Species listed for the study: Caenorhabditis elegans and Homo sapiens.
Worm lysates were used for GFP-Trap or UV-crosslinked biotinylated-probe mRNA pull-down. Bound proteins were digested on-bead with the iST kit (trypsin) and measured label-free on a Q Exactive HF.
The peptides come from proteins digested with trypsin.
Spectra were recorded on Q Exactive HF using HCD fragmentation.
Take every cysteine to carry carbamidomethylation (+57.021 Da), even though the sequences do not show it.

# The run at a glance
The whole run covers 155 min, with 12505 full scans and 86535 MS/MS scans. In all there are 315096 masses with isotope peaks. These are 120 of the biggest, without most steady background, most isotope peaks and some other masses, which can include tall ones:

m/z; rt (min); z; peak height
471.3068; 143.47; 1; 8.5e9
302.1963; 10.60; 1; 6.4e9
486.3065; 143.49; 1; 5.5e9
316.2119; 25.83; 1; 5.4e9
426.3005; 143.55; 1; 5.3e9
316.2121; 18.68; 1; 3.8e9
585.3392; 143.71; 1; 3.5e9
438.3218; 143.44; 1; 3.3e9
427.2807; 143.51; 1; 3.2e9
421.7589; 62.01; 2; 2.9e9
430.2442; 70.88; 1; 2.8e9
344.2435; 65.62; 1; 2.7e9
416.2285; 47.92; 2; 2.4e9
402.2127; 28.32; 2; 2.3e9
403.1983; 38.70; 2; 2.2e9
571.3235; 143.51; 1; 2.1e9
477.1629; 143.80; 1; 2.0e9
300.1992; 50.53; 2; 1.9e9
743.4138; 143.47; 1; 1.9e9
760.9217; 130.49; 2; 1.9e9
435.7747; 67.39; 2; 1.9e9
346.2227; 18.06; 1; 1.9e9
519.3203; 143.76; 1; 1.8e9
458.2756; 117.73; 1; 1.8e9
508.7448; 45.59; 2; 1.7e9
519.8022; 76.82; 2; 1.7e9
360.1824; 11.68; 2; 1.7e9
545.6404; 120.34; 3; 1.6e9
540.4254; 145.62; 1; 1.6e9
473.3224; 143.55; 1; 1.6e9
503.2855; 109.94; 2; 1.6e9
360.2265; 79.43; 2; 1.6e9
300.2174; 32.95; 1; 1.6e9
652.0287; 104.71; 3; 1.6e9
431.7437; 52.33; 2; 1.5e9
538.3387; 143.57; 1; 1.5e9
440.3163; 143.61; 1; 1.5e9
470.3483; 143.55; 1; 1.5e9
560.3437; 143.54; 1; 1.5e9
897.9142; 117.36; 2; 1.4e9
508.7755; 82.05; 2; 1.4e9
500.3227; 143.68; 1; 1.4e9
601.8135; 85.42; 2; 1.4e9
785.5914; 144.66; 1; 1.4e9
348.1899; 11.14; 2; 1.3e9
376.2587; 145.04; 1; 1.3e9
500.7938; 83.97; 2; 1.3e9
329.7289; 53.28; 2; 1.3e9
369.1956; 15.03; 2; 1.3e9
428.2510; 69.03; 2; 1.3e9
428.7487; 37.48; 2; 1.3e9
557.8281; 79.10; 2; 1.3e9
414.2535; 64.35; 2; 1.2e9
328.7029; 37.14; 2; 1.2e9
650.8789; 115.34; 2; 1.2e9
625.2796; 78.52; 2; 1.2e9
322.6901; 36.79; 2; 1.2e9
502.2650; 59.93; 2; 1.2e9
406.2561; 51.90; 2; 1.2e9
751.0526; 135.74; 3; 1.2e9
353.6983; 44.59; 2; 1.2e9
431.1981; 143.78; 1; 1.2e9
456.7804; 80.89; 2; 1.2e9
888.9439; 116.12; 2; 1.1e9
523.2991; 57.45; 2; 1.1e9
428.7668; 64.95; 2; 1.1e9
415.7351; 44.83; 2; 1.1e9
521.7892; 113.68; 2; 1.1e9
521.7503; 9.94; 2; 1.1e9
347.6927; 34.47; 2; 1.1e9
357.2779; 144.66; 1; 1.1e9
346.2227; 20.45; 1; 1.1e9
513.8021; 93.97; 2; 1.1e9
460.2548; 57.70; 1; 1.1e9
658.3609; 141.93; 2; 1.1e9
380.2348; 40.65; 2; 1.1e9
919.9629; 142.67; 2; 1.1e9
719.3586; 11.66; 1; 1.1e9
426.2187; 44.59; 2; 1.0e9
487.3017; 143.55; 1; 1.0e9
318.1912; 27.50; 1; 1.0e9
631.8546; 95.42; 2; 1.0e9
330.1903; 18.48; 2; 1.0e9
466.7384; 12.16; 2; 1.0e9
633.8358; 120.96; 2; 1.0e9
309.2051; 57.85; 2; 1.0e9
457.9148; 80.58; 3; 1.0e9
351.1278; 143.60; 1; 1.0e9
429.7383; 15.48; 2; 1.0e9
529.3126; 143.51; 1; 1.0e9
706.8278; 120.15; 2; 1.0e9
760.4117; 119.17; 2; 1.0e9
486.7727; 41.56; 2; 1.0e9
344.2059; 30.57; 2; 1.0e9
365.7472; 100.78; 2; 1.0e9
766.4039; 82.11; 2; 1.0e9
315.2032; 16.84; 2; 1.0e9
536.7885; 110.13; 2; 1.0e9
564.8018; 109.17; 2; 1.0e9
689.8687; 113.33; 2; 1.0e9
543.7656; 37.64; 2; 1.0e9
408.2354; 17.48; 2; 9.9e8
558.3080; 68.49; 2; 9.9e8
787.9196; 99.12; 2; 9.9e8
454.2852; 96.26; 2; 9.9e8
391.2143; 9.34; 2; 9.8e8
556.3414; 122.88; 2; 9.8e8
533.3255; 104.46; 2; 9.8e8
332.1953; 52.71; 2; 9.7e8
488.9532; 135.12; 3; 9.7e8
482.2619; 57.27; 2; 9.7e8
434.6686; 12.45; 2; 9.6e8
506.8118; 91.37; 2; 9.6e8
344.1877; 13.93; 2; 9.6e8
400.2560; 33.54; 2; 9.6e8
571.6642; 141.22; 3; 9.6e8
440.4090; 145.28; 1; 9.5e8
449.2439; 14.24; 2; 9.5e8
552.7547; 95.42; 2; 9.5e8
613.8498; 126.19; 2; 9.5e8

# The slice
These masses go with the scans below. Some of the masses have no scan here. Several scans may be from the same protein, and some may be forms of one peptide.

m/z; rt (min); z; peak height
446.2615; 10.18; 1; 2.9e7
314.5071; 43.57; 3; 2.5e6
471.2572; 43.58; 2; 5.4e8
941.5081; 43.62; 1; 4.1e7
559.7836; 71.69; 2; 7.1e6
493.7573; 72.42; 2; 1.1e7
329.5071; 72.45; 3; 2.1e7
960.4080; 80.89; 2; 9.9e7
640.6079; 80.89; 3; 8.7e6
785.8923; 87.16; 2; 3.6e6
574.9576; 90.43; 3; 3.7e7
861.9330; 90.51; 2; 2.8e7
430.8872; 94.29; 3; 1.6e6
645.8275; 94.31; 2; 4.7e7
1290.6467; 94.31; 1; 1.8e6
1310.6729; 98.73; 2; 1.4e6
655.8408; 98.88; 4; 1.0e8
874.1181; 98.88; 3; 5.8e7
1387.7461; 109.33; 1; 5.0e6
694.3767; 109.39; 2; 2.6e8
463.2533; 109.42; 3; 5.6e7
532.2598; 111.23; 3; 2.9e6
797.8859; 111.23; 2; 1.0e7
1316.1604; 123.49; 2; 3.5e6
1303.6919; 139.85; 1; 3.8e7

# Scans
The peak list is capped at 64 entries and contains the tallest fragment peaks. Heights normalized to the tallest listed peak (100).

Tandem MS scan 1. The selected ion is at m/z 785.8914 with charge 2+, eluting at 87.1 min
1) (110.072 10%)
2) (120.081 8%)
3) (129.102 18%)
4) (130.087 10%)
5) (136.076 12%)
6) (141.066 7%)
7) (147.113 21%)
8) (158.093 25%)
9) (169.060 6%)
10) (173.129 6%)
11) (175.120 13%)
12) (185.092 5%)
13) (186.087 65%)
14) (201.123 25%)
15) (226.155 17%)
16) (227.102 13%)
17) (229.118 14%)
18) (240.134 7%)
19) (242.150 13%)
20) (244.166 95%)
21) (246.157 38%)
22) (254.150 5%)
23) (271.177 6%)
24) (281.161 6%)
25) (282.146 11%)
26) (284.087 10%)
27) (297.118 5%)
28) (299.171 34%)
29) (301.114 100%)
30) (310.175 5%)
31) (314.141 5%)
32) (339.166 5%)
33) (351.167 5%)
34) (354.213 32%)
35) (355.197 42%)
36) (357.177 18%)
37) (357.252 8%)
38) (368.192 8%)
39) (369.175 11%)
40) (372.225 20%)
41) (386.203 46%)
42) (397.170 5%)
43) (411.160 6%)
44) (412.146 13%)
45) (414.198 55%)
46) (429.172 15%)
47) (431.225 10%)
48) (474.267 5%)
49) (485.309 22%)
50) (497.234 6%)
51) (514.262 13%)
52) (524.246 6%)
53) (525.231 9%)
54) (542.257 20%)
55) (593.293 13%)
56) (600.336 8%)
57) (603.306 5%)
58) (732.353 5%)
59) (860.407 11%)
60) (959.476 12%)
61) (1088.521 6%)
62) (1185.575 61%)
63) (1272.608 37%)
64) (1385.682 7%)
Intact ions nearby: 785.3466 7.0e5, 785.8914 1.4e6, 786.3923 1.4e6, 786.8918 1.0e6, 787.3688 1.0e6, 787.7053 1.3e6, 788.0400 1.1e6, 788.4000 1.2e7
Proposed peptide: NALSPEVQEEIDAR
Probability correct: 99%
From: Cytochrome c oxidase polypeptide VIIc (CELE_F29B9.11, Q9GYI1)
Annotated peaks:
* 158.093 = a2
* 169.060 = b2-NH3
* 175.120 = y1
* 186.087 = b2
* 246.157 = y2
* 271.177 = a3
* 281.161 = b3-H2O
* 282.146 = b3-NH3
* 299.171 = b3
* 339.166 = int. EVQ-H2O
* 357.177 = int. EVQ
* 368.192 = b4-H2O
* 369.175 = b4-NH3
* 386.203 = b4
* 474.267 = y4
* 593.293 = y10++
* 603.306 = y5
* 732.353 = y6
* 860.407 = y7
* 959.476 = y8
* 1088.521 = y9
* 1185.575 = y10
* 1272.608 = y11
* 1385.682 = y12

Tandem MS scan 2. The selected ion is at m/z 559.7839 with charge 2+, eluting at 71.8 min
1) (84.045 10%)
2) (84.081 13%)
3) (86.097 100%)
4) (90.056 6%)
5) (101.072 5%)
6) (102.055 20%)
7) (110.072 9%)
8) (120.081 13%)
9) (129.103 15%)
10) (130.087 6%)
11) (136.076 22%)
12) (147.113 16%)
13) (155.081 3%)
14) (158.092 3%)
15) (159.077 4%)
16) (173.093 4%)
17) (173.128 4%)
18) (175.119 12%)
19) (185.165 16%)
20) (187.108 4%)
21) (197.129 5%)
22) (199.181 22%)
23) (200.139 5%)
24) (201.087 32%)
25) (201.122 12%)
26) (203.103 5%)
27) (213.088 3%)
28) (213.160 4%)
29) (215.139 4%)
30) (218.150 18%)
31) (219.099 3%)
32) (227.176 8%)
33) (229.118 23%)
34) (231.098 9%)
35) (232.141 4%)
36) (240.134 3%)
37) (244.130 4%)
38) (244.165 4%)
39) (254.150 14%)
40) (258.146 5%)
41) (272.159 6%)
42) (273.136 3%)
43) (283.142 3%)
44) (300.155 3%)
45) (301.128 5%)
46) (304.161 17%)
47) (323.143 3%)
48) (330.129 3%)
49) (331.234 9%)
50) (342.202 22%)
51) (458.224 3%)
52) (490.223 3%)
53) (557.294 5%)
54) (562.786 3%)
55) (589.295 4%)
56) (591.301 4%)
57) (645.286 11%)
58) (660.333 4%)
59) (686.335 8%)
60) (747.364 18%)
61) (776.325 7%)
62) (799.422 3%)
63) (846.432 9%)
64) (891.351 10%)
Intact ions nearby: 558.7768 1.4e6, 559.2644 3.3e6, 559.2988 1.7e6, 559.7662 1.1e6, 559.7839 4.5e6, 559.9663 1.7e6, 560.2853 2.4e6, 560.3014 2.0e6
Proposed peptide: KDDVVELTEA
Probability correct: 90%
From: Protein disulfide-isomerase A6 homolog (pdi-6, Q11067)
Annotated peaks:
* 84.045 = imm(E-H2O)
* 84.081 = imm(K-NH3)
* 86.097 = imm(L/I)
* 90.056 = y1
* 102.055 = imm(E)
* 201.087 = y2-H2O
* 219.099 = y2
* 244.130 = b2
* 330.129 = int. DDV
* 342.202 = int. VEL
* 458.224 = b4
* 557.294 = b5
* 686.335 = b6
* 799.422 = b7

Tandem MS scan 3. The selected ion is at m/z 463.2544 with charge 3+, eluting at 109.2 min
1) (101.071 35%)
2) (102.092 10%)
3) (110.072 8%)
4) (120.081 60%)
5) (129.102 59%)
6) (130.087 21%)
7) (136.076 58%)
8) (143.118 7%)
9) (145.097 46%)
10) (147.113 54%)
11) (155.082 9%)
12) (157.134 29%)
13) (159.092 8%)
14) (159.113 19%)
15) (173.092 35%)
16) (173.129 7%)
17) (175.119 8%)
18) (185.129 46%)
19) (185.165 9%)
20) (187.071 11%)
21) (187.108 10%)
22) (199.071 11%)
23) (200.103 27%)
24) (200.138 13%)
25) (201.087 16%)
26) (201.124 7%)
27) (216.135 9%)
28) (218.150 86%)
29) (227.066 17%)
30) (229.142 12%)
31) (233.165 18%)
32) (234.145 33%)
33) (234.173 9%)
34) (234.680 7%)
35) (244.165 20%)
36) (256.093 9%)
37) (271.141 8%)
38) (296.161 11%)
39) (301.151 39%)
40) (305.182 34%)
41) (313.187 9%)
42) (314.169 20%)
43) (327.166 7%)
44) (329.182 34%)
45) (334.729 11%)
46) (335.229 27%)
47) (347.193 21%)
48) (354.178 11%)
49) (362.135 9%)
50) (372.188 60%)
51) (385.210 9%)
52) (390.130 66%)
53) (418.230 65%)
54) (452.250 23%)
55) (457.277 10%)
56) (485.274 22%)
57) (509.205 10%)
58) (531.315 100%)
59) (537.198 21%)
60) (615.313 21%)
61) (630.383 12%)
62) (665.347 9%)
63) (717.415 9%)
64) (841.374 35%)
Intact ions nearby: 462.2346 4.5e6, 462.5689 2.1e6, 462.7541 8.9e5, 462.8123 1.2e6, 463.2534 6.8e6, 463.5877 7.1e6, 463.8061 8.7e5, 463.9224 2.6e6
Proposed peptide: TAQAIADSVLAEAK
Probability correct: 99%
From: Protein disulfide-isomerase A6 homolog (pdi-6, Q11067)
Annotated peaks:
* 101.071 = imm(Q)
* 129.102 = y1-H2O
* 130.087 = y1-NH3
* 145.097 = a2
* 147.113 = y1
* 155.082 = b2-H2O
* 157.134 = int. AI-CO
* 159.113 = int. SV-CO
* 173.092 = b2
* 185.129 = int. AI
* 187.071 = int. AD
* 187.108 = int. SV
* 200.103 = int. AQ
* 200.138 = y2-H2O
* 201.087 = int. AE
* 201.124 = y2-NH3
* 218.150 = y2
* 271.141 = int. AQA
* 296.161 = int. LAE-H2O
* 301.151 = b3
* 313.187 = int. QAI
* 314.169 = int. LAE
* 329.182 = y3-H2O
* 347.193 = y3
* 354.178 = b4-H2O
* 372.188 = b4
* 385.210 = int. LAEA
* 418.230 = y4
* 457.277 = a5
* 485.274 = b5
* 531.315 = y5
* 630.383 = y6
* 717.415 = y7

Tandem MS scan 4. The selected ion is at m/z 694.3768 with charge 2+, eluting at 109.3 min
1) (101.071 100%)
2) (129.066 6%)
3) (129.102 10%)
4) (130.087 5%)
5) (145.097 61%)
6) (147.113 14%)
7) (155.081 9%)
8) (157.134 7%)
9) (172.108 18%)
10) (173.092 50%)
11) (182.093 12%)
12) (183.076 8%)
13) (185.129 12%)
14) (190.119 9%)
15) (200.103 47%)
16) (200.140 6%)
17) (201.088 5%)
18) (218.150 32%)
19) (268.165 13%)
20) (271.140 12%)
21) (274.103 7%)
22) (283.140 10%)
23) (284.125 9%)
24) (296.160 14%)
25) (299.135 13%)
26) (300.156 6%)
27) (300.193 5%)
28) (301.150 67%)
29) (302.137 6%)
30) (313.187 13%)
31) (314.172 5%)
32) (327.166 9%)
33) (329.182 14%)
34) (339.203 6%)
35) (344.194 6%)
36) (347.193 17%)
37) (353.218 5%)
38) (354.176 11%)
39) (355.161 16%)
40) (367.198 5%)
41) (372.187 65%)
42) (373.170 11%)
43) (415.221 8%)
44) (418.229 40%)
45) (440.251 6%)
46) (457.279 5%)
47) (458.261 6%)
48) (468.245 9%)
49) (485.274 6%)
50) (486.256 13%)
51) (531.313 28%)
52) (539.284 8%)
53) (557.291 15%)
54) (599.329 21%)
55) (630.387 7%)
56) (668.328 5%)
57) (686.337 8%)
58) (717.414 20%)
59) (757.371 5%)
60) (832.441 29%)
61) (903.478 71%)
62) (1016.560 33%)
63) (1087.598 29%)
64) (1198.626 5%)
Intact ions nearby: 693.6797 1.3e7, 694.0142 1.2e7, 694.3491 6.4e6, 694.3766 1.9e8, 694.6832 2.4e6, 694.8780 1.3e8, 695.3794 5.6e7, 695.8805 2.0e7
Same neutral mass as scan 3, at another charge and at about the same time. Recurring here: that scan's b5, y1, y2, y3, y4, y5, y6 and y7.
Proposed peptide: TAQAIADSVLAEAK
Probability correct: 99%
From: Protein disulfide-isomerase A6 homolog (pdi-6, Q11067)
Annotated peaks:
* 101.071 = imm(Q)
* 129.102 = y1-H2O
* 130.087 = y1-NH3
* 145.097 = a2
* 147.113 = y1
* 155.081 = b2-H2O
* 157.134 = int. AI-CO
* 172.108 = int. AQ-CO
* 173.092 = b2
* 183.076 = int. AE-H2O
* 185.129 = int. AI
* 200.103 = int. AQ
* 200.140 = y2-H2O
* 201.088 = int. AE
* 218.150 = y2
* 271.140 = int. AQA
* 274.103 = int. ADS
* 283.140 = b3-H2O
* 284.125 = b3-NH3
* 296.160 = int. LAE-H2O
* 300.156 = int. IAD
* 300.193 = int. SVL
* 301.150 = b3
* 302.137 = int. DSV
* 313.187 = int. QAI
* 314.172 = int. LAE
* 329.182 = y3-H2O
* 344.194 = a4
* 347.193 = y3
* 354.176 = b4-H2O
* 355.161 = b4-NH3
* 372.187 = b4
* 373.170 = int. ADSV
* 415.221 = int. DSVL
* 418.229 = y4
* 457.279 = a5
* 468.245 = b5-NH3
* 485.274 = b5
* 531.313 = y5
* 539.284 = b6-NH3
* 599.329 = y12-H2O++
* 630.387 = y6
* 717.414 = y7
* 832.441 = y8
* 903.478 = y9
* 1016.560 = y10
* 1087.598 = y11
* 1198.626 = y12-NH3

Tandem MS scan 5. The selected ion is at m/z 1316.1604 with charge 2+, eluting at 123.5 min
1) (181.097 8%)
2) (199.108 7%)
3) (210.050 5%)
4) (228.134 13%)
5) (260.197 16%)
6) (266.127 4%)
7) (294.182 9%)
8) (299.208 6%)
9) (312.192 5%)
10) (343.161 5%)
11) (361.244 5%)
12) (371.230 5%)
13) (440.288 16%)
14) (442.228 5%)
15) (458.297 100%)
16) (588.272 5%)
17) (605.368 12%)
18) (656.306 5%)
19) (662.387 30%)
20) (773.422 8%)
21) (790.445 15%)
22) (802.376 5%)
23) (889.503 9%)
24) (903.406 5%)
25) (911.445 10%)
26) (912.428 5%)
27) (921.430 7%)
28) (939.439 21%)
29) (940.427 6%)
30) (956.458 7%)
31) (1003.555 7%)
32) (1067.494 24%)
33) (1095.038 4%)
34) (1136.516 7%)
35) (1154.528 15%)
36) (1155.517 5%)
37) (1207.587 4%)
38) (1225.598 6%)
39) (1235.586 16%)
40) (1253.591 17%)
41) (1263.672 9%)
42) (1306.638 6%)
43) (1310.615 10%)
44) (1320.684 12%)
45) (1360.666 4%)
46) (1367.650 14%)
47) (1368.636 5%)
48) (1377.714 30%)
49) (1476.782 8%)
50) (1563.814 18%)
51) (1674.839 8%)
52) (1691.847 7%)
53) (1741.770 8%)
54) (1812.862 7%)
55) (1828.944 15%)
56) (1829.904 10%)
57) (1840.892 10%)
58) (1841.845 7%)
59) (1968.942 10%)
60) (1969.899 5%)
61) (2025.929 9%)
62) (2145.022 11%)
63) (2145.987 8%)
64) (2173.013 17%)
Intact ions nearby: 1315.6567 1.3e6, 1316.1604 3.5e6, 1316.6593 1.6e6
Proposed peptide: VGAVDMTQHQSVGGPYNVQGFPTLK picked at isotope +1
Probability correct: 99%
From: Protein disulfide-isomerase A6 homolog (pdi-6, Q11067)
Annotated peaks:
* 181.097 = int. PT-H2O
* 199.108 = int. PT
* 228.134 = b3
* 260.197 = y2
* 266.127 = int. QH
* 294.182 = int. PTL-H2O
* 312.192 = int. PTL
* 343.161 = int. GAVD
* 361.244 = y3
* 440.288 = y4-H2O
* 442.228 = b5
* 458.297 = y4
* 605.368 = y5
* 656.306 = b7-H2O
* 662.387 = y6
* 773.422 = y7-NH3
* 790.445 = y7
* 802.376 = b8
* 889.503 = y8
* 911.445 = a9
* 912.428 = b18-NH3++
* 921.430 = b9-H2O
* 939.439 = b9
* 1003.555 = y9
* 1067.494 = b10
* 1095.038 = y20++
* 1136.516 = b11-H2O
* 1154.528 = b11
* 1225.598 = a12
* 1235.586 = b12-H2O
* 1253.591 = b12
* 1263.672 = y11
* 1306.638 = parent-H2O++
* 1310.615 = b13
* 1320.684 = y12
* 1367.650 = b14
* 1377.714 = y13
* 1476.782 = y14
* 1563.814 = y15
* 1674.839 = y16-NH3
* 1828.944 = y17
* 1968.942 = b19
* 2025.929 = b20
* 2145.022 = a21
* 2173.013 = b21

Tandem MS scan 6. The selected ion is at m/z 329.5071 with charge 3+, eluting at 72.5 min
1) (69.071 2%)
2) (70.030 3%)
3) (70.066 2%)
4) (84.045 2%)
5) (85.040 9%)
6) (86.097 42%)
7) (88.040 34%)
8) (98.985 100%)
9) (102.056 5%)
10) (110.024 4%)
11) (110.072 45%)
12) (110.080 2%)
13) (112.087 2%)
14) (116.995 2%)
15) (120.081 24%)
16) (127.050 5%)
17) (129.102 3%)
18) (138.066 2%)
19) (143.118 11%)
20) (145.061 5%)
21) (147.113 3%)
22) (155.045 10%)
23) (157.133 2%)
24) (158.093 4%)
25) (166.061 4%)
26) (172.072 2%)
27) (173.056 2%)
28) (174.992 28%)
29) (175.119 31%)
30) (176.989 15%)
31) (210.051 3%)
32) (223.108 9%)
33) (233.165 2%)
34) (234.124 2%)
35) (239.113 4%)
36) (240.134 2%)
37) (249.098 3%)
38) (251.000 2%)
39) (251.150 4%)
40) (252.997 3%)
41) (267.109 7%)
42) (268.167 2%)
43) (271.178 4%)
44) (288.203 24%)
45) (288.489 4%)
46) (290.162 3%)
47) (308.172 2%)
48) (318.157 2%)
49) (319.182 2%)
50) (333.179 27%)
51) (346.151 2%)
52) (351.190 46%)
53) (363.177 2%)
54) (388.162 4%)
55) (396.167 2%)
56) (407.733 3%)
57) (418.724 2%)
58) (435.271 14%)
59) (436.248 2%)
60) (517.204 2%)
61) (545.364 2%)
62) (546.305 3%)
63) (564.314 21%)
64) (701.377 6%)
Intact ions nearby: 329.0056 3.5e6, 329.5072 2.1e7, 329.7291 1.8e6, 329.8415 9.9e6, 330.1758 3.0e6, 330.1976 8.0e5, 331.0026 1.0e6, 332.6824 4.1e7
Proposed peptide: DGIHEFLR
Probability correct: 99%
From: Protein disulfide-isomerase A6 homolog (pdi-6, Q11067)
Annotated peaks:
* 84.045 = imm(E-H2O)
* 86.097 = imm(L/I)
* 88.040 = a1
* 102.056 = imm(E)
* 110.072 = imm(H)
* 112.087 = imm(R-NH3)
* 120.081 = imm(F)
* 145.061 = a2
* 155.045 = b2-H2O
* 158.093 = y1-NH3
* 173.056 = b2
* 175.119 = y1
* 239.113 = int. HE-CO
* 249.098 = int. HE-H2O
* 251.150 = int. IH
* 267.109 = int. HE
* 271.178 = y2-NH3
* 288.203 = y2
* 308.172 = int. GIH
* 351.190 = y5++
* 407.733 = y6++
* 435.271 = y3
* 546.305 = y4-H2O
* 564.314 = y4
* 701.377 = y5

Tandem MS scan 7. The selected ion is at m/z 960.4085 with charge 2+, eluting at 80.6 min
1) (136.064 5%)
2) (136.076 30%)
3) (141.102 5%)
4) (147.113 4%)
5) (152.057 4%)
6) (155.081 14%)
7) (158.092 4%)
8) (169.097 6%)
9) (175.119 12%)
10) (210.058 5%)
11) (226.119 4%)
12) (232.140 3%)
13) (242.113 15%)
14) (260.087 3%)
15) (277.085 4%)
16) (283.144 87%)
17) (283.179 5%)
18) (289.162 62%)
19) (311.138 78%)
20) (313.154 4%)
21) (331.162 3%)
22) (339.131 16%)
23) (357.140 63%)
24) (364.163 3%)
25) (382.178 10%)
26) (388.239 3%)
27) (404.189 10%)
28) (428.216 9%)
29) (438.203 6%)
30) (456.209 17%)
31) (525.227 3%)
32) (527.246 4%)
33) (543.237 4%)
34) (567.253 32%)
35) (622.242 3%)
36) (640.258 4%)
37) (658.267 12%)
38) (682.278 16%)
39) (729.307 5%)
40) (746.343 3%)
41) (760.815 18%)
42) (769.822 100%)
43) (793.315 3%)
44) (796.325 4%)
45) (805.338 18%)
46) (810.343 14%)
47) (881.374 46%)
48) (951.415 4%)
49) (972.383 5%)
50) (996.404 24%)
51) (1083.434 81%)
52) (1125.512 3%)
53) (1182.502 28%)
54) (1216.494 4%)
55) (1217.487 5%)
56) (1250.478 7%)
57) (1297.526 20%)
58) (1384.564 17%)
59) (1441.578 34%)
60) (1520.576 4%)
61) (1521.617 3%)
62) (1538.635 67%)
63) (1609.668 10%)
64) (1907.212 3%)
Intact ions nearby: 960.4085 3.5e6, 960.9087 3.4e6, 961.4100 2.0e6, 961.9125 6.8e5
Proposed peptide: YFAPGSDVSDAQDYDGGR
Probability correct: 99%
From: Protein disulfide-isomerase A6 homolog (pdi-6, Q11067)
Annotated peaks:
* 136.076 = imm(Y)
* 141.102 = int. AP-CO
* 155.081 = int. PG
* 158.092 = y1-NH3
* 169.097 = int. AP
* 175.119 = y1
* 226.119 = int. APG
* 232.140 = y2
* 242.113 = int. PGS
* 260.087 = int. GSD
* 283.144 = a2
* 289.162 = y3
* 311.138 = b2
* 357.140 = int. PGSD
* 364.163 = b3-H2O
* 382.178 = b3
* 404.189 = y4
* 456.209 = int. PGSDV
* 543.237 = int. PGSDVS
* 567.253 = y5
* 640.258 = y12-H2O++
* 682.278 = y6
* 760.815 = y15-H2O++
* 769.822 = y15++
* 793.315 = y7-NH3
* 796.325 = y16-H2O++
* 805.338 = y16++
* 810.343 = y7
* 881.374 = y8
* 996.404 = y9
* 1083.434 = y10
* 1182.502 = y11
* 1297.526 = y12
* 1384.564 = y13
* 1441.578 = y14
* 1521.617 = y15-NH3
* 1538.635 = y15
* 1609.668 = y16

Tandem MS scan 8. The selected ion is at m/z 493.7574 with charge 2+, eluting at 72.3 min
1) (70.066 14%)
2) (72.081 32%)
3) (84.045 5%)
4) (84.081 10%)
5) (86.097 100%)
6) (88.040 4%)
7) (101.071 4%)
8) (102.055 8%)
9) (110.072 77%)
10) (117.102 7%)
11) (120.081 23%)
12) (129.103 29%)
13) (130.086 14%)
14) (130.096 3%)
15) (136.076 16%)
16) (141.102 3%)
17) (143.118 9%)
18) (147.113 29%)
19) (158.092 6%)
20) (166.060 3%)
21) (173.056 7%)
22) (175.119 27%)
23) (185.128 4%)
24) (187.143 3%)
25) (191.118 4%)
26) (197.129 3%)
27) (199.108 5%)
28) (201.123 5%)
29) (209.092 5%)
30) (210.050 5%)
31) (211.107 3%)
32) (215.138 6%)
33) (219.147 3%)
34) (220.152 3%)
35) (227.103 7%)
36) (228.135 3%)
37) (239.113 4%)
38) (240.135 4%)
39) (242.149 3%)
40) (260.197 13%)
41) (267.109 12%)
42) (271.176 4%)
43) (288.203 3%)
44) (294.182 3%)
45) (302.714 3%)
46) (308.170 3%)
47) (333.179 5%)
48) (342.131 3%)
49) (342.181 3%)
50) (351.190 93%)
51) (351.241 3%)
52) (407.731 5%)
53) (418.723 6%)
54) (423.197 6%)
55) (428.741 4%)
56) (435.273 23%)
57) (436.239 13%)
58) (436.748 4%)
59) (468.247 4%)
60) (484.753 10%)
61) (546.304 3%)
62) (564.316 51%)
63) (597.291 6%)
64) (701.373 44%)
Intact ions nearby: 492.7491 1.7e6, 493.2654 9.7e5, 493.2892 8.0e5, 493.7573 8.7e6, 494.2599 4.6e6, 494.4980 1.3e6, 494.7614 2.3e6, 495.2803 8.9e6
Same neutral mass as scan 6, at another charge and at about the same time. Shared peaks include scan 6's b2, y1, y2, y3, y4, y5, y5++ and y6++.
Proposed peptide: DGIHEFLR
Probability correct: 99%
From: Protein disulfide-isomerase A6 homolog (pdi-6, Q11067)
Annotated peaks:
* 84.045 = imm(E-H2O)
* 86.097 = imm(L/I)
* 88.040 = a1
* 102.055 = imm(E)
* 110.072 = imm(H)
* 120.081 = imm(F)
* 158.092 = y1-NH3
* 173.056 = b2
* 175.119 = y1
* 239.113 = int. HE-CO
* 267.109 = int. HE
* 271.176 = y2-NH3
* 288.203 = y2
* 308.170 = int. GIH
* 342.181 = y5-H2O++
* 351.190 = y5++
* 407.731 = y6++
* 423.197 = b4
* 435.273 = y3
* 436.239 = y7++
* 484.753 = parent-H2O++
* 546.304 = y4-H2O
* 564.316 = y4
* 701.373 = y5

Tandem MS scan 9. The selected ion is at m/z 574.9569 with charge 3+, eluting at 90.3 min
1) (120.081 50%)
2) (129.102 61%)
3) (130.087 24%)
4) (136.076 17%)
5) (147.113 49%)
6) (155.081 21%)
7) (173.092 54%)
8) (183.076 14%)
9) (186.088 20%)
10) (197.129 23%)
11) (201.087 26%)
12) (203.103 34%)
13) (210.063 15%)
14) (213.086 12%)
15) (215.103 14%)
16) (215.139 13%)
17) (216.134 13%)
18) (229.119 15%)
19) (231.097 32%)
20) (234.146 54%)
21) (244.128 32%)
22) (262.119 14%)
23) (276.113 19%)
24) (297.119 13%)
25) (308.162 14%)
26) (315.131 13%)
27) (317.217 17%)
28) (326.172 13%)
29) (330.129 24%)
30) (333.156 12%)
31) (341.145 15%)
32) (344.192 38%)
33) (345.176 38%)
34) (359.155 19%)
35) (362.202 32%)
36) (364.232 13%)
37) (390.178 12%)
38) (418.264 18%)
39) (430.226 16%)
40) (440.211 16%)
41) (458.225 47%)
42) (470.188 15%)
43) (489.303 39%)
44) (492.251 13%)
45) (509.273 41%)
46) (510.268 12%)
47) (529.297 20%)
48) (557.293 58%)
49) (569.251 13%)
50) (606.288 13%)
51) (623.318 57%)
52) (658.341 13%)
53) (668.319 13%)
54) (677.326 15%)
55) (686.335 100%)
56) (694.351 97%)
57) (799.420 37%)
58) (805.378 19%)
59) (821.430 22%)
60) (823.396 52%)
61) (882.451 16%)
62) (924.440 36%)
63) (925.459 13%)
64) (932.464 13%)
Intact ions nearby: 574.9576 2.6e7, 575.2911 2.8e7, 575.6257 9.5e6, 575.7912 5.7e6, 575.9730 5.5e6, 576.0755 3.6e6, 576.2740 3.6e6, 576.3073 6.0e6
Relative to scan 2, the neutral mass is about 604.30 Da heavier. Shared peaks include scan 2's b2, b4, b5, b6 and b7. Moved by the same mass: that scan's y1 to 694.351 (y6 here), y2 to 823.396 (y7 here).
Proposed peptide: KDDVVELTEANFQSK
Probability correct: 99%
From: Protein disulfide-isomerase A6 homolog (pdi-6, Q11067)
Annotated peaks:
* 120.081 = imm(F)
* 129.102 = y1-H2O
* 130.087 = y1-NH3
* 147.113 = y1
* 173.092 = y3-NH3++
* 183.076 = int. EA-H2O
* 186.088 = int. AN
* 197.129 = int. LT-H2O
* 201.087 = int. EA
* 203.103 = int. TE-CO
* 213.086 = int. TE-H2O
* 215.103 = int. DV
* 215.139 = int. LT
* 216.134 = a2
* 229.119 = int. VE
* 231.097 = int. TE
* 234.146 = y2
* 244.128 = b2
* 262.119 = int. NF
* 297.119 = int. EAN-H2O
* 315.131 = int. EAN
* 330.129 = int. DDV
* 333.156 = int. ANF
* 341.145 = b3-H2O
* 344.192 = y3-H2O
* 345.176 = y3-NH3
* 359.155 = b3
* 362.202 = y3
* 390.178 = int. NFQ
* 440.211 = b4-H2O
* 458.225 = b4
* 492.251 = y4-NH3
* 509.273 = y4
* 510.268 = y9-H2O++
* 529.297 = a5
* 557.293 = b5
* 606.288 = y5-NH3
* 623.318 = y5
* 658.341 = a6
* 668.319 = b6-H2O
* 677.326 = y6-NH3
* 686.335 = b6
* 694.351 = y6
* 799.420 = b7
* 805.378 = y7-H2O
* 823.396 = y7
* 882.451 = b8-H2O
* 924.440 = y8

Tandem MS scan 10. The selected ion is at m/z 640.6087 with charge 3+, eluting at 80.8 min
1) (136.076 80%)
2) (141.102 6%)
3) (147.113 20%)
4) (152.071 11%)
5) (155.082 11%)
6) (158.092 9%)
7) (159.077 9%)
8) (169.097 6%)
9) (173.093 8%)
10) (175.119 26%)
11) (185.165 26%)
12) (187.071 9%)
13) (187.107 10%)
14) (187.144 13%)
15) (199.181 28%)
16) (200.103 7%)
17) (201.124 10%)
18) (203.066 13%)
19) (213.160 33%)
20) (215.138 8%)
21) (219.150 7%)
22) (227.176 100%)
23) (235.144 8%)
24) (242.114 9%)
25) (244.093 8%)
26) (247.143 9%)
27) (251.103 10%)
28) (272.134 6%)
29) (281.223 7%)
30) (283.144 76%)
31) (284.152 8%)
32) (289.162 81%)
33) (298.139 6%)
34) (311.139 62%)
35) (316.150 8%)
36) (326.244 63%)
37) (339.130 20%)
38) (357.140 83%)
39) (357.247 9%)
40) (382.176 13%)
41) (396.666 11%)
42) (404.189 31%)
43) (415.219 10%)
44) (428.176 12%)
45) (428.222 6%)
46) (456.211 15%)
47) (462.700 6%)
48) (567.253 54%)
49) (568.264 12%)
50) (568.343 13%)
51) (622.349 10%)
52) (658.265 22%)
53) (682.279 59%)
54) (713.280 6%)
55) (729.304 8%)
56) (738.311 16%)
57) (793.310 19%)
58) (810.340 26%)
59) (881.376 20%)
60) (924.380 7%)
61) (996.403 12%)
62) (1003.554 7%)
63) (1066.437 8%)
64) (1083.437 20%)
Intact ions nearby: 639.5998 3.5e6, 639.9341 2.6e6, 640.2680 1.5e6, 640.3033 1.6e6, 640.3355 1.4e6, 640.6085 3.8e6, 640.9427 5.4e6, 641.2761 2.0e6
The same neutral mass as scan 7, in a different charge state and at about the same time. Shared peaks include that scan's y3, y4, y5, y6, y7, y8, y9 and y10.
Proposed peptide: YFAPGSDVSDAQDYDGGR
Probability correct: 99%
From: Protein disulfide-isomerase A6 homolog (pdi-6, Q11067)
Annotated peaks:
* 136.076 = imm(Y)
* 141.102 = int. AP-CO
* 155.082 = int. PG
* 158.092 = y1-NH3
* 159.077 = int. DA-CO
* 169.097 = int. AP
* 175.119 = y1
* 187.071 = int. DA
* 187.107 = int. VS
* 200.103 = int. AQ
* 203.066 = int. SD
* 242.114 = int. PGS
* 244.093 = int. QD
* 272.134 = y3-NH3
* 283.144 = a2
* 289.162 = y3
* 311.139 = b2
* 357.140 = int. PGSD
* 382.176 = b3
* 396.666 = y7-H2O++
* 404.189 = y4
* 456.211 = int. PGSDV
* 567.253 = y5
* 682.279 = y6
* 738.311 = b7
* 793.310 = y7-NH3
* 810.340 = y7
* 881.376 = y8
* 996.403 = y9
* 1083.437 = y10

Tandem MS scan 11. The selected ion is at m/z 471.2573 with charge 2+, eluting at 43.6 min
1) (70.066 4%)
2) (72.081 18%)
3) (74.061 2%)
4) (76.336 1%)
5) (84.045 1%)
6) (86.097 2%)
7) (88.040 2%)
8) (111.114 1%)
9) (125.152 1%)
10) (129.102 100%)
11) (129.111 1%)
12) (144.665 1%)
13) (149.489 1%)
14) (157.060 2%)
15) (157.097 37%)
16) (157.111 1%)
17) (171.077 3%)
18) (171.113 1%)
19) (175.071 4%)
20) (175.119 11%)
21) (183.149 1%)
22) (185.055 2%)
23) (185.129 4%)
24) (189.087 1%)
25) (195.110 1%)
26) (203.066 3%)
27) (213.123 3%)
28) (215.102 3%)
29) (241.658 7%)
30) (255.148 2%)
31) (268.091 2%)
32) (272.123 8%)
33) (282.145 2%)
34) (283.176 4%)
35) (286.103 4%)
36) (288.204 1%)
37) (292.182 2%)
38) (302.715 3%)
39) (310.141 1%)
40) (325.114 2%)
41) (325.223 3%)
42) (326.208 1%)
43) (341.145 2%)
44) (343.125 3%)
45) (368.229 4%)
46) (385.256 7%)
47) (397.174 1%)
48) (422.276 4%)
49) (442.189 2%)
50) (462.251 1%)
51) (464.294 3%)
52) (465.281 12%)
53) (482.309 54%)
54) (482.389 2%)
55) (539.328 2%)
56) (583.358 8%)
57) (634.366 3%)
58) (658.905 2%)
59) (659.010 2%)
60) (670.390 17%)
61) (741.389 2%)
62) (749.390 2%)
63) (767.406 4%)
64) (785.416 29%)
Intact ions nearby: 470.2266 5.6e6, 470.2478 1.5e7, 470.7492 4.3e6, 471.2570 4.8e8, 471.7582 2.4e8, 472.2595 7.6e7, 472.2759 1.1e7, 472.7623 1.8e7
Proposed peptide: GVDSTPPLR
Probability correct: 99%
From: Cytochrome c oxidase polypeptide VIIc (CELE_F29B9.11, Q9GYI1)
Annotated peaks:
* 70.066 = imm(P)
* 72.081 = imm(V)
* 74.061 = imm(T)
* 86.097 = imm(L/I)
* 88.040 = imm(D)
* 129.102 = a2
* 157.097 = b2
* 171.077 = int. ST-H2O
* 175.071 = int. DS-CO
* 175.119 = y1
* 185.055 = int. DS-H2O
* 189.087 = int. ST
* 203.066 = int. DS
* 215.102 = int. VD
* 241.658 = y4++
* 272.123 = b3
* 283.176 = y5-H2O++
* 288.204 = y2
* 292.182 = y5++
* 341.145 = b4-H2O
* 368.229 = y3-NH3
* 385.256 = y3
* 462.251 = parent-H2O++
* 465.281 = y4-NH3
* 482.309 = y4
* 583.358 = y5
* 670.390 = y6
* 749.390 = b8-H2O
* 785.416 = y7

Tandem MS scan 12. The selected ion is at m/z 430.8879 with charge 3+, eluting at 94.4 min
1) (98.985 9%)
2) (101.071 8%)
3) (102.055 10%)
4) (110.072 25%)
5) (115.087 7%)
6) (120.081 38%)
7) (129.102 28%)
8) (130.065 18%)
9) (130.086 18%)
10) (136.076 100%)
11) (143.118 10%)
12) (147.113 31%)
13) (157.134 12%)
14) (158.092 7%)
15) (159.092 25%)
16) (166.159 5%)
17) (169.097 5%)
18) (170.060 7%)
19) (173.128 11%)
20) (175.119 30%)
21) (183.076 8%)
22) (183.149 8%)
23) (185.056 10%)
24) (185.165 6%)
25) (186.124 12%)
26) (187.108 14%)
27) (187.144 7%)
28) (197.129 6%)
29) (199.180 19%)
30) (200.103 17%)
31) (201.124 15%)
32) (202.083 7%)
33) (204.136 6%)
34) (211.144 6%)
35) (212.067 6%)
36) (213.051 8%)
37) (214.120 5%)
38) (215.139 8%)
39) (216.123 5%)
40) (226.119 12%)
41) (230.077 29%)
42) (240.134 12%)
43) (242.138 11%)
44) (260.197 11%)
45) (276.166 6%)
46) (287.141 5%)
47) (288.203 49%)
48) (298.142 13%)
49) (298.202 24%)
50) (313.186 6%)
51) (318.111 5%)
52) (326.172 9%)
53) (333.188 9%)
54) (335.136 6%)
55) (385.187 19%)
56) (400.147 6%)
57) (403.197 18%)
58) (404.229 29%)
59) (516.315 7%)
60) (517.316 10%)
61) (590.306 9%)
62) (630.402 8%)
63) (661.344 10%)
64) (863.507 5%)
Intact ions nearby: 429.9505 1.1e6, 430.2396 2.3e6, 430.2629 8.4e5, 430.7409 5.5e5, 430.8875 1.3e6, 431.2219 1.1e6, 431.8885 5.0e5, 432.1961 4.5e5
Proposed peptide: QSSDIVAWASAR
Probability correct: 90%
From: Protein disulfide-isomerase A6 homolog (pdi-6, Q11067)
Annotated peaks:
* 101.071 = a1
* 158.092 = y1-NH3
* 159.092 = imm(W)
* 175.119 = y1
* 287.141 = y5-NH3++
* 333.188 = y3
* 400.147 = b4-H2O
* 404.229 = y4
* 590.306 = y5
* 661.344 = y6

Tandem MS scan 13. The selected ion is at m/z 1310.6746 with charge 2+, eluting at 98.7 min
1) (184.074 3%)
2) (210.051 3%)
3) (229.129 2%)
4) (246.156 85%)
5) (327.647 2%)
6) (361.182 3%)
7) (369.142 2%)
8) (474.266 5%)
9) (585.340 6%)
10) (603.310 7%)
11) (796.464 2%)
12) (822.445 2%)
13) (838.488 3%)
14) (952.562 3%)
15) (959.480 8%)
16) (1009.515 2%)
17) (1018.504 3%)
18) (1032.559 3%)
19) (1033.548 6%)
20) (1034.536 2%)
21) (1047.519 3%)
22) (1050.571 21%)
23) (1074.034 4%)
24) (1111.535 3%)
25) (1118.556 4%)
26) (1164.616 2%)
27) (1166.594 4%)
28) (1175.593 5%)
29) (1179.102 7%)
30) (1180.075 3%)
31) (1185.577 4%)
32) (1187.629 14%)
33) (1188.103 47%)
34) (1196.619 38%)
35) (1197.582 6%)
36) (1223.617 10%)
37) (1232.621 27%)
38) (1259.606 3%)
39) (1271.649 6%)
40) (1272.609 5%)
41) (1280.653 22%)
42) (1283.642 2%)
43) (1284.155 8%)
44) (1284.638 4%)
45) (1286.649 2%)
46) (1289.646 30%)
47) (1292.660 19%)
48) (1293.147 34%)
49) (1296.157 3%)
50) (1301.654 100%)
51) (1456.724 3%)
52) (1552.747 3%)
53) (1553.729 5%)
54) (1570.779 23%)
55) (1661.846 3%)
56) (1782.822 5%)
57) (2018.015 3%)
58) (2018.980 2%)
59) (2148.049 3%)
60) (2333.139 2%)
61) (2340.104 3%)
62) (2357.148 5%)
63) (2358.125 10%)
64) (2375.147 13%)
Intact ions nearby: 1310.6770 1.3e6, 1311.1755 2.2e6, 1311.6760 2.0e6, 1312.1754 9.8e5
Against scan 1, this peptide measures about 1049.57 Da heavier. Recurring here: scan 1's y2, y4, y5, y8, y10 and y11.
Proposed peptide: LDSLRPRPDNALSPEVQEEIDAR
Probability correct: 99%
From: Cytochrome c oxidase polypeptide VIIc (CELE_F29B9.11, Q9GYI1)
Annotated peaks:
* 229.129 = y2-NH3
* 246.156 = y2
* 361.182 = y3
* 474.266 = y4
* 585.340 = b5
* 603.310 = y5
* 838.488 = b7
* 959.480 = y8
* 1009.515 = b18++
* 1018.504 = y18++
* 1032.559 = b9-H2O
* 1033.548 = b9-NH3
* 1050.571 = b9
* 1074.034 = b19++
* 1164.616 = b10
* 1179.102 = b21-H2O++
* 1185.577 = y10
* 1187.629 = y21-H2O++
* 1188.103 = b21++
* 1196.619 = y21++
* 1223.617 = b22++
* 1272.609 = y11
* 1301.654 = parent-H2O++
* 1456.724 = y13
* 1552.747 = y14-H2O
* 1553.729 = y14-NH3
* 1570.779 = y14
* 1661.846 = b15
* 1782.822 = y16
* 2018.015 = b18
* 2018.980 = y18-NH3
* 2357.148 = b21-H2O
* 2358.125 = b21-NH3
* 2375.147 = b21

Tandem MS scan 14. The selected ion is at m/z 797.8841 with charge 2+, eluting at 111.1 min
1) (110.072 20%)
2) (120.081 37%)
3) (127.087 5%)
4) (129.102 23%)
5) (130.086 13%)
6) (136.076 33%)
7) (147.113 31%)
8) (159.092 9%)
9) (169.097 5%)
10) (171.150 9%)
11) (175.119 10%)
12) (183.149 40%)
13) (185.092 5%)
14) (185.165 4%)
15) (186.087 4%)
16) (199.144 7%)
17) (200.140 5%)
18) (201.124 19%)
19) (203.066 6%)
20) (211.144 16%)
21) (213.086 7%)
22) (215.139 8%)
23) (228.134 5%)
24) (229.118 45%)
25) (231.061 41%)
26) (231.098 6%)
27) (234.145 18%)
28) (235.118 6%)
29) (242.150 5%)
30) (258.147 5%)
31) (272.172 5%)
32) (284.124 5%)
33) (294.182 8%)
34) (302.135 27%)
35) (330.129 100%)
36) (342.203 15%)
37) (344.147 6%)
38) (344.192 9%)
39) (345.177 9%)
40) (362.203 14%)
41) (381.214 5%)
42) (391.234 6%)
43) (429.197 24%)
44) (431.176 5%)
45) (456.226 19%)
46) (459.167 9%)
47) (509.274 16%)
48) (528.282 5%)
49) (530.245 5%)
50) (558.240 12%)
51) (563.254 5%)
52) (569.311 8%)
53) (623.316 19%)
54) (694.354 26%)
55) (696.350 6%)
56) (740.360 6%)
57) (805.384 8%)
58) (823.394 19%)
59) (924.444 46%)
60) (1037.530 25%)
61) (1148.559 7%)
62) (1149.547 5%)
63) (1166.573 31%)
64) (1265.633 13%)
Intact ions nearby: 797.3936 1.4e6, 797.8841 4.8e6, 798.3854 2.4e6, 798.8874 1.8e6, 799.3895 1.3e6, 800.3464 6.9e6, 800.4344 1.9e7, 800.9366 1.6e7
Against scan 9, the neutral mass is about 128.10 Da lighter. Recurring here: scan 9's y1, y2, y3, y4, y5, y6, y7 and y8. Moved by the same mass: scan 9's b3 to 231.061 (b2 here), b4 to 330.129 (b3 here), b5 to 429.197 (b4 here), b6 to 558.240 (b5 here).
Proposed peptide: DDVVELTEANFQSK
Probability correct: 99%
From: Protein disulfide-isomerase A6 homolog (pdi-6, Q11067)
Annotated peaks:
* 120.081 = imm(F)
* 129.102 = y1-H2O
* 130.086 = y1-NH3
* 147.113 = y1
* 171.150 = int. VV-CO
* 186.087 = int. AN
* 199.144 = int. VV
* 201.124 = int. VE-CO
* 203.066 = a2
* 213.086 = int. TE-H2O
* 215.139 = int. LT
* 229.118 = int. VE
* 231.061 = b2
* 231.098 = int. TE
* 234.145 = y2
* 302.135 = a3
* 330.129 = b3
* 342.203 = int. VEL
* 344.192 = y3-H2O
* 345.177 = y3-NH3
* 362.203 = y3
* 429.197 = b4
* 509.274 = y4
* 530.245 = a5
* 558.240 = b5
* 623.316 = y5
* 694.354 = y6
* 805.384 = y7-H2O
* 823.394 = y7
* 924.444 = y8
* 1037.530 = y9
* 1148.559 = y10-H2O
* 1149.547 = y10-NH3
* 1166.573 = y10
* 1265.633 = y11

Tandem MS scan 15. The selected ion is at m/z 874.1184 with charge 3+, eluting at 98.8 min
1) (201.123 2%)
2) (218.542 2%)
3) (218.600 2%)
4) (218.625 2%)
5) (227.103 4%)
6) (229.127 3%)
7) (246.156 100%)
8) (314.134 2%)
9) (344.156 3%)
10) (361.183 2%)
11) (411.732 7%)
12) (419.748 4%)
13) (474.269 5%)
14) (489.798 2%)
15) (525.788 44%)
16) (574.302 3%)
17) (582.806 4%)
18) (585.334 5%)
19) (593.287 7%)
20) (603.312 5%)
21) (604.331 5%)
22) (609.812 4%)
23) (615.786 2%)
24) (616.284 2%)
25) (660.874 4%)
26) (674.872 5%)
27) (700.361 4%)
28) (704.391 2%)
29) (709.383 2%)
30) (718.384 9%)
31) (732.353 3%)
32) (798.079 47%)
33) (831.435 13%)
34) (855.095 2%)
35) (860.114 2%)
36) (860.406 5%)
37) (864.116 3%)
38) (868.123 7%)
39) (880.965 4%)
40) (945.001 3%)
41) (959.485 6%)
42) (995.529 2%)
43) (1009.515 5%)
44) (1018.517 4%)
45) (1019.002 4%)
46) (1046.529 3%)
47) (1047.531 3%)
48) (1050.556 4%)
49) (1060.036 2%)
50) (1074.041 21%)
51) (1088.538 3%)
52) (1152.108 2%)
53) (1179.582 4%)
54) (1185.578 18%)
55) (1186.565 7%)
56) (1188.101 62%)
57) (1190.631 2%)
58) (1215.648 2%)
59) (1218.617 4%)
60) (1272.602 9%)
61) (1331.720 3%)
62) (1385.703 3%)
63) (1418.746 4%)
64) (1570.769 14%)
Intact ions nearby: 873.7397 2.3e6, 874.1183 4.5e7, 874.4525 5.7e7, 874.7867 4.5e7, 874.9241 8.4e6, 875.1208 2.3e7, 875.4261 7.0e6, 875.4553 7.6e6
The same neutral mass as scan 13, at another charge and at about the same time. Shared peaks include that scan's y3, y4, y5, y8, y10, y11, y14 and y18++.
Proposed peptide: LDSLRPRPDNALSPEVQEEIDAR
Probability correct: 99%
From: Cytochrome c oxidase polypeptide VIIc (CELE_F29B9.11, Q9GYI1)
Annotated peaks:
* 201.123 = a2
* 227.103 = int. PE
* 229.127 = y2-NH3
* 246.156 = y2
* 314.134 = int. SPE
* 344.156 = y3-NH3
* 361.183 = y3
* 419.748 = b7++
* 474.269 = y4
* 525.788 = b9++
* 574.302 = b10-NH3++
* 582.806 = b10++
* 585.334 = b5
* 593.287 = y10++
* 603.312 = y5
* 609.812 = b11-NH3++
* 674.872 = b12++
* 709.383 = b13-H2O++
* 718.384 = b13++
* 732.353 = y6
* 798.079 = y21+++
* 831.435 = b15++
* 860.406 = y7
* 868.123 = parent-H2O+++
* 880.965 = b16++
* 945.001 = b17++
* 959.485 = y8
* 1009.515 = b18++
* 1018.517 = y18++
* 1050.556 = b9
* 1074.041 = b19++
* 1088.538 = y9
* 1179.582 = b21-NH3++
* 1185.578 = y10
* 1188.101 = b21++
* 1218.617 = b11-NH3
* 1272.602 = y11
* 1331.720 = b12-NH3
* 1385.703 = y12
* 1418.746 = b13-NH3
* 1570.769 = y14

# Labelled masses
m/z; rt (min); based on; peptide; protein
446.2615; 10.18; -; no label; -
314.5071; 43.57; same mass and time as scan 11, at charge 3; GVDSTPPLR; Cytochrome c oxidase polypeptide VIIc (Q9GYI1)
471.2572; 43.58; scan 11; GVDSTPPLR; Cytochrome c oxidase polypeptide VIIc (Q9GYI1)
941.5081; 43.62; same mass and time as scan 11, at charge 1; GVDSTPPLR; Cytochrome c oxidase polypeptide VIIc (Q9GYI1)
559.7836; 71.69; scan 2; KDDVVELTEA; pdi-6
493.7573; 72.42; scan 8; DGIHEFLR; pdi-6
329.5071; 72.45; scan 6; DGIHEFLR; pdi-6
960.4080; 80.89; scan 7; YFAPGSDVSDAQDYDGGR; pdi-6
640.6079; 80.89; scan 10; YFAPGSDVSDAQDYDGGR; pdi-6
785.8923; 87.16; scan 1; NALSPEVQEEIDAR; Cytochrome c oxidase polypeptide VIIc (Q9GYI1)
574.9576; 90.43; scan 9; KDDVVELTEANFQSK; pdi-6
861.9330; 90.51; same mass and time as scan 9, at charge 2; KDDVVELTEANFQSK; pdi-6
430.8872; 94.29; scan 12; QSSDIVAWASAR; pdi-6
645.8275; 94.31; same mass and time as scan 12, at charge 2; QSSDIVAWASAR; pdi-6
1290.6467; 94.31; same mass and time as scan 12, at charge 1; QSSDIVAWASAR; pdi-6
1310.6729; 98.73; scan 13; LDSLRPRPDNALSPEVQEEIDAR; Cytochrome c oxidase polypeptide VIIc (Q9GYI1)
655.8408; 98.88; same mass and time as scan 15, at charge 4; LDSLRPRPDNALSPEVQEEIDAR; Cytochrome c oxidase polypeptide VIIc (Q9GYI1)
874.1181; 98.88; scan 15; LDSLRPRPDNALSPEVQEEIDAR; Cytochrome c oxidase polypeptide VIIc (Q9GYI1)
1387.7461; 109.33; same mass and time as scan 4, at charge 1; TAQAIADSVLAEAK; pdi-6
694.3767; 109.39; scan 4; TAQAIADSVLAEAK; pdi-6
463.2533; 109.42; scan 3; TAQAIADSVLAEAK; pdi-6
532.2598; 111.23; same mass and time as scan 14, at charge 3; DDVVELTEANFQSK; pdi-6
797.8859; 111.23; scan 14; DDVVELTEANFQSK; pdi-6
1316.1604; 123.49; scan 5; VGAVDMTQHQSVGGPYNVQGFPTLK picked at isotope +1; pdi-6
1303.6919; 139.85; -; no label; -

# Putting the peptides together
- Scans 1, 11, 13 and 15: 3 peptides of Cytochrome c oxidase polypeptide VIIc (CELE_F29B9.11, Q9GYI1). These scans cover residues 23-31 and 60-82 of its 88 residues.
- Scans 2, 3, 4, 5, 6, 7, 8, 9, 10, 12 and 14: 8 peptides of Protein disulfide-isomerase A6 homolog (pdi-6, Q11067). These scans cover residues 23-37, 77-101, 118-131, 242-271 and 382-389 of its 440 residues.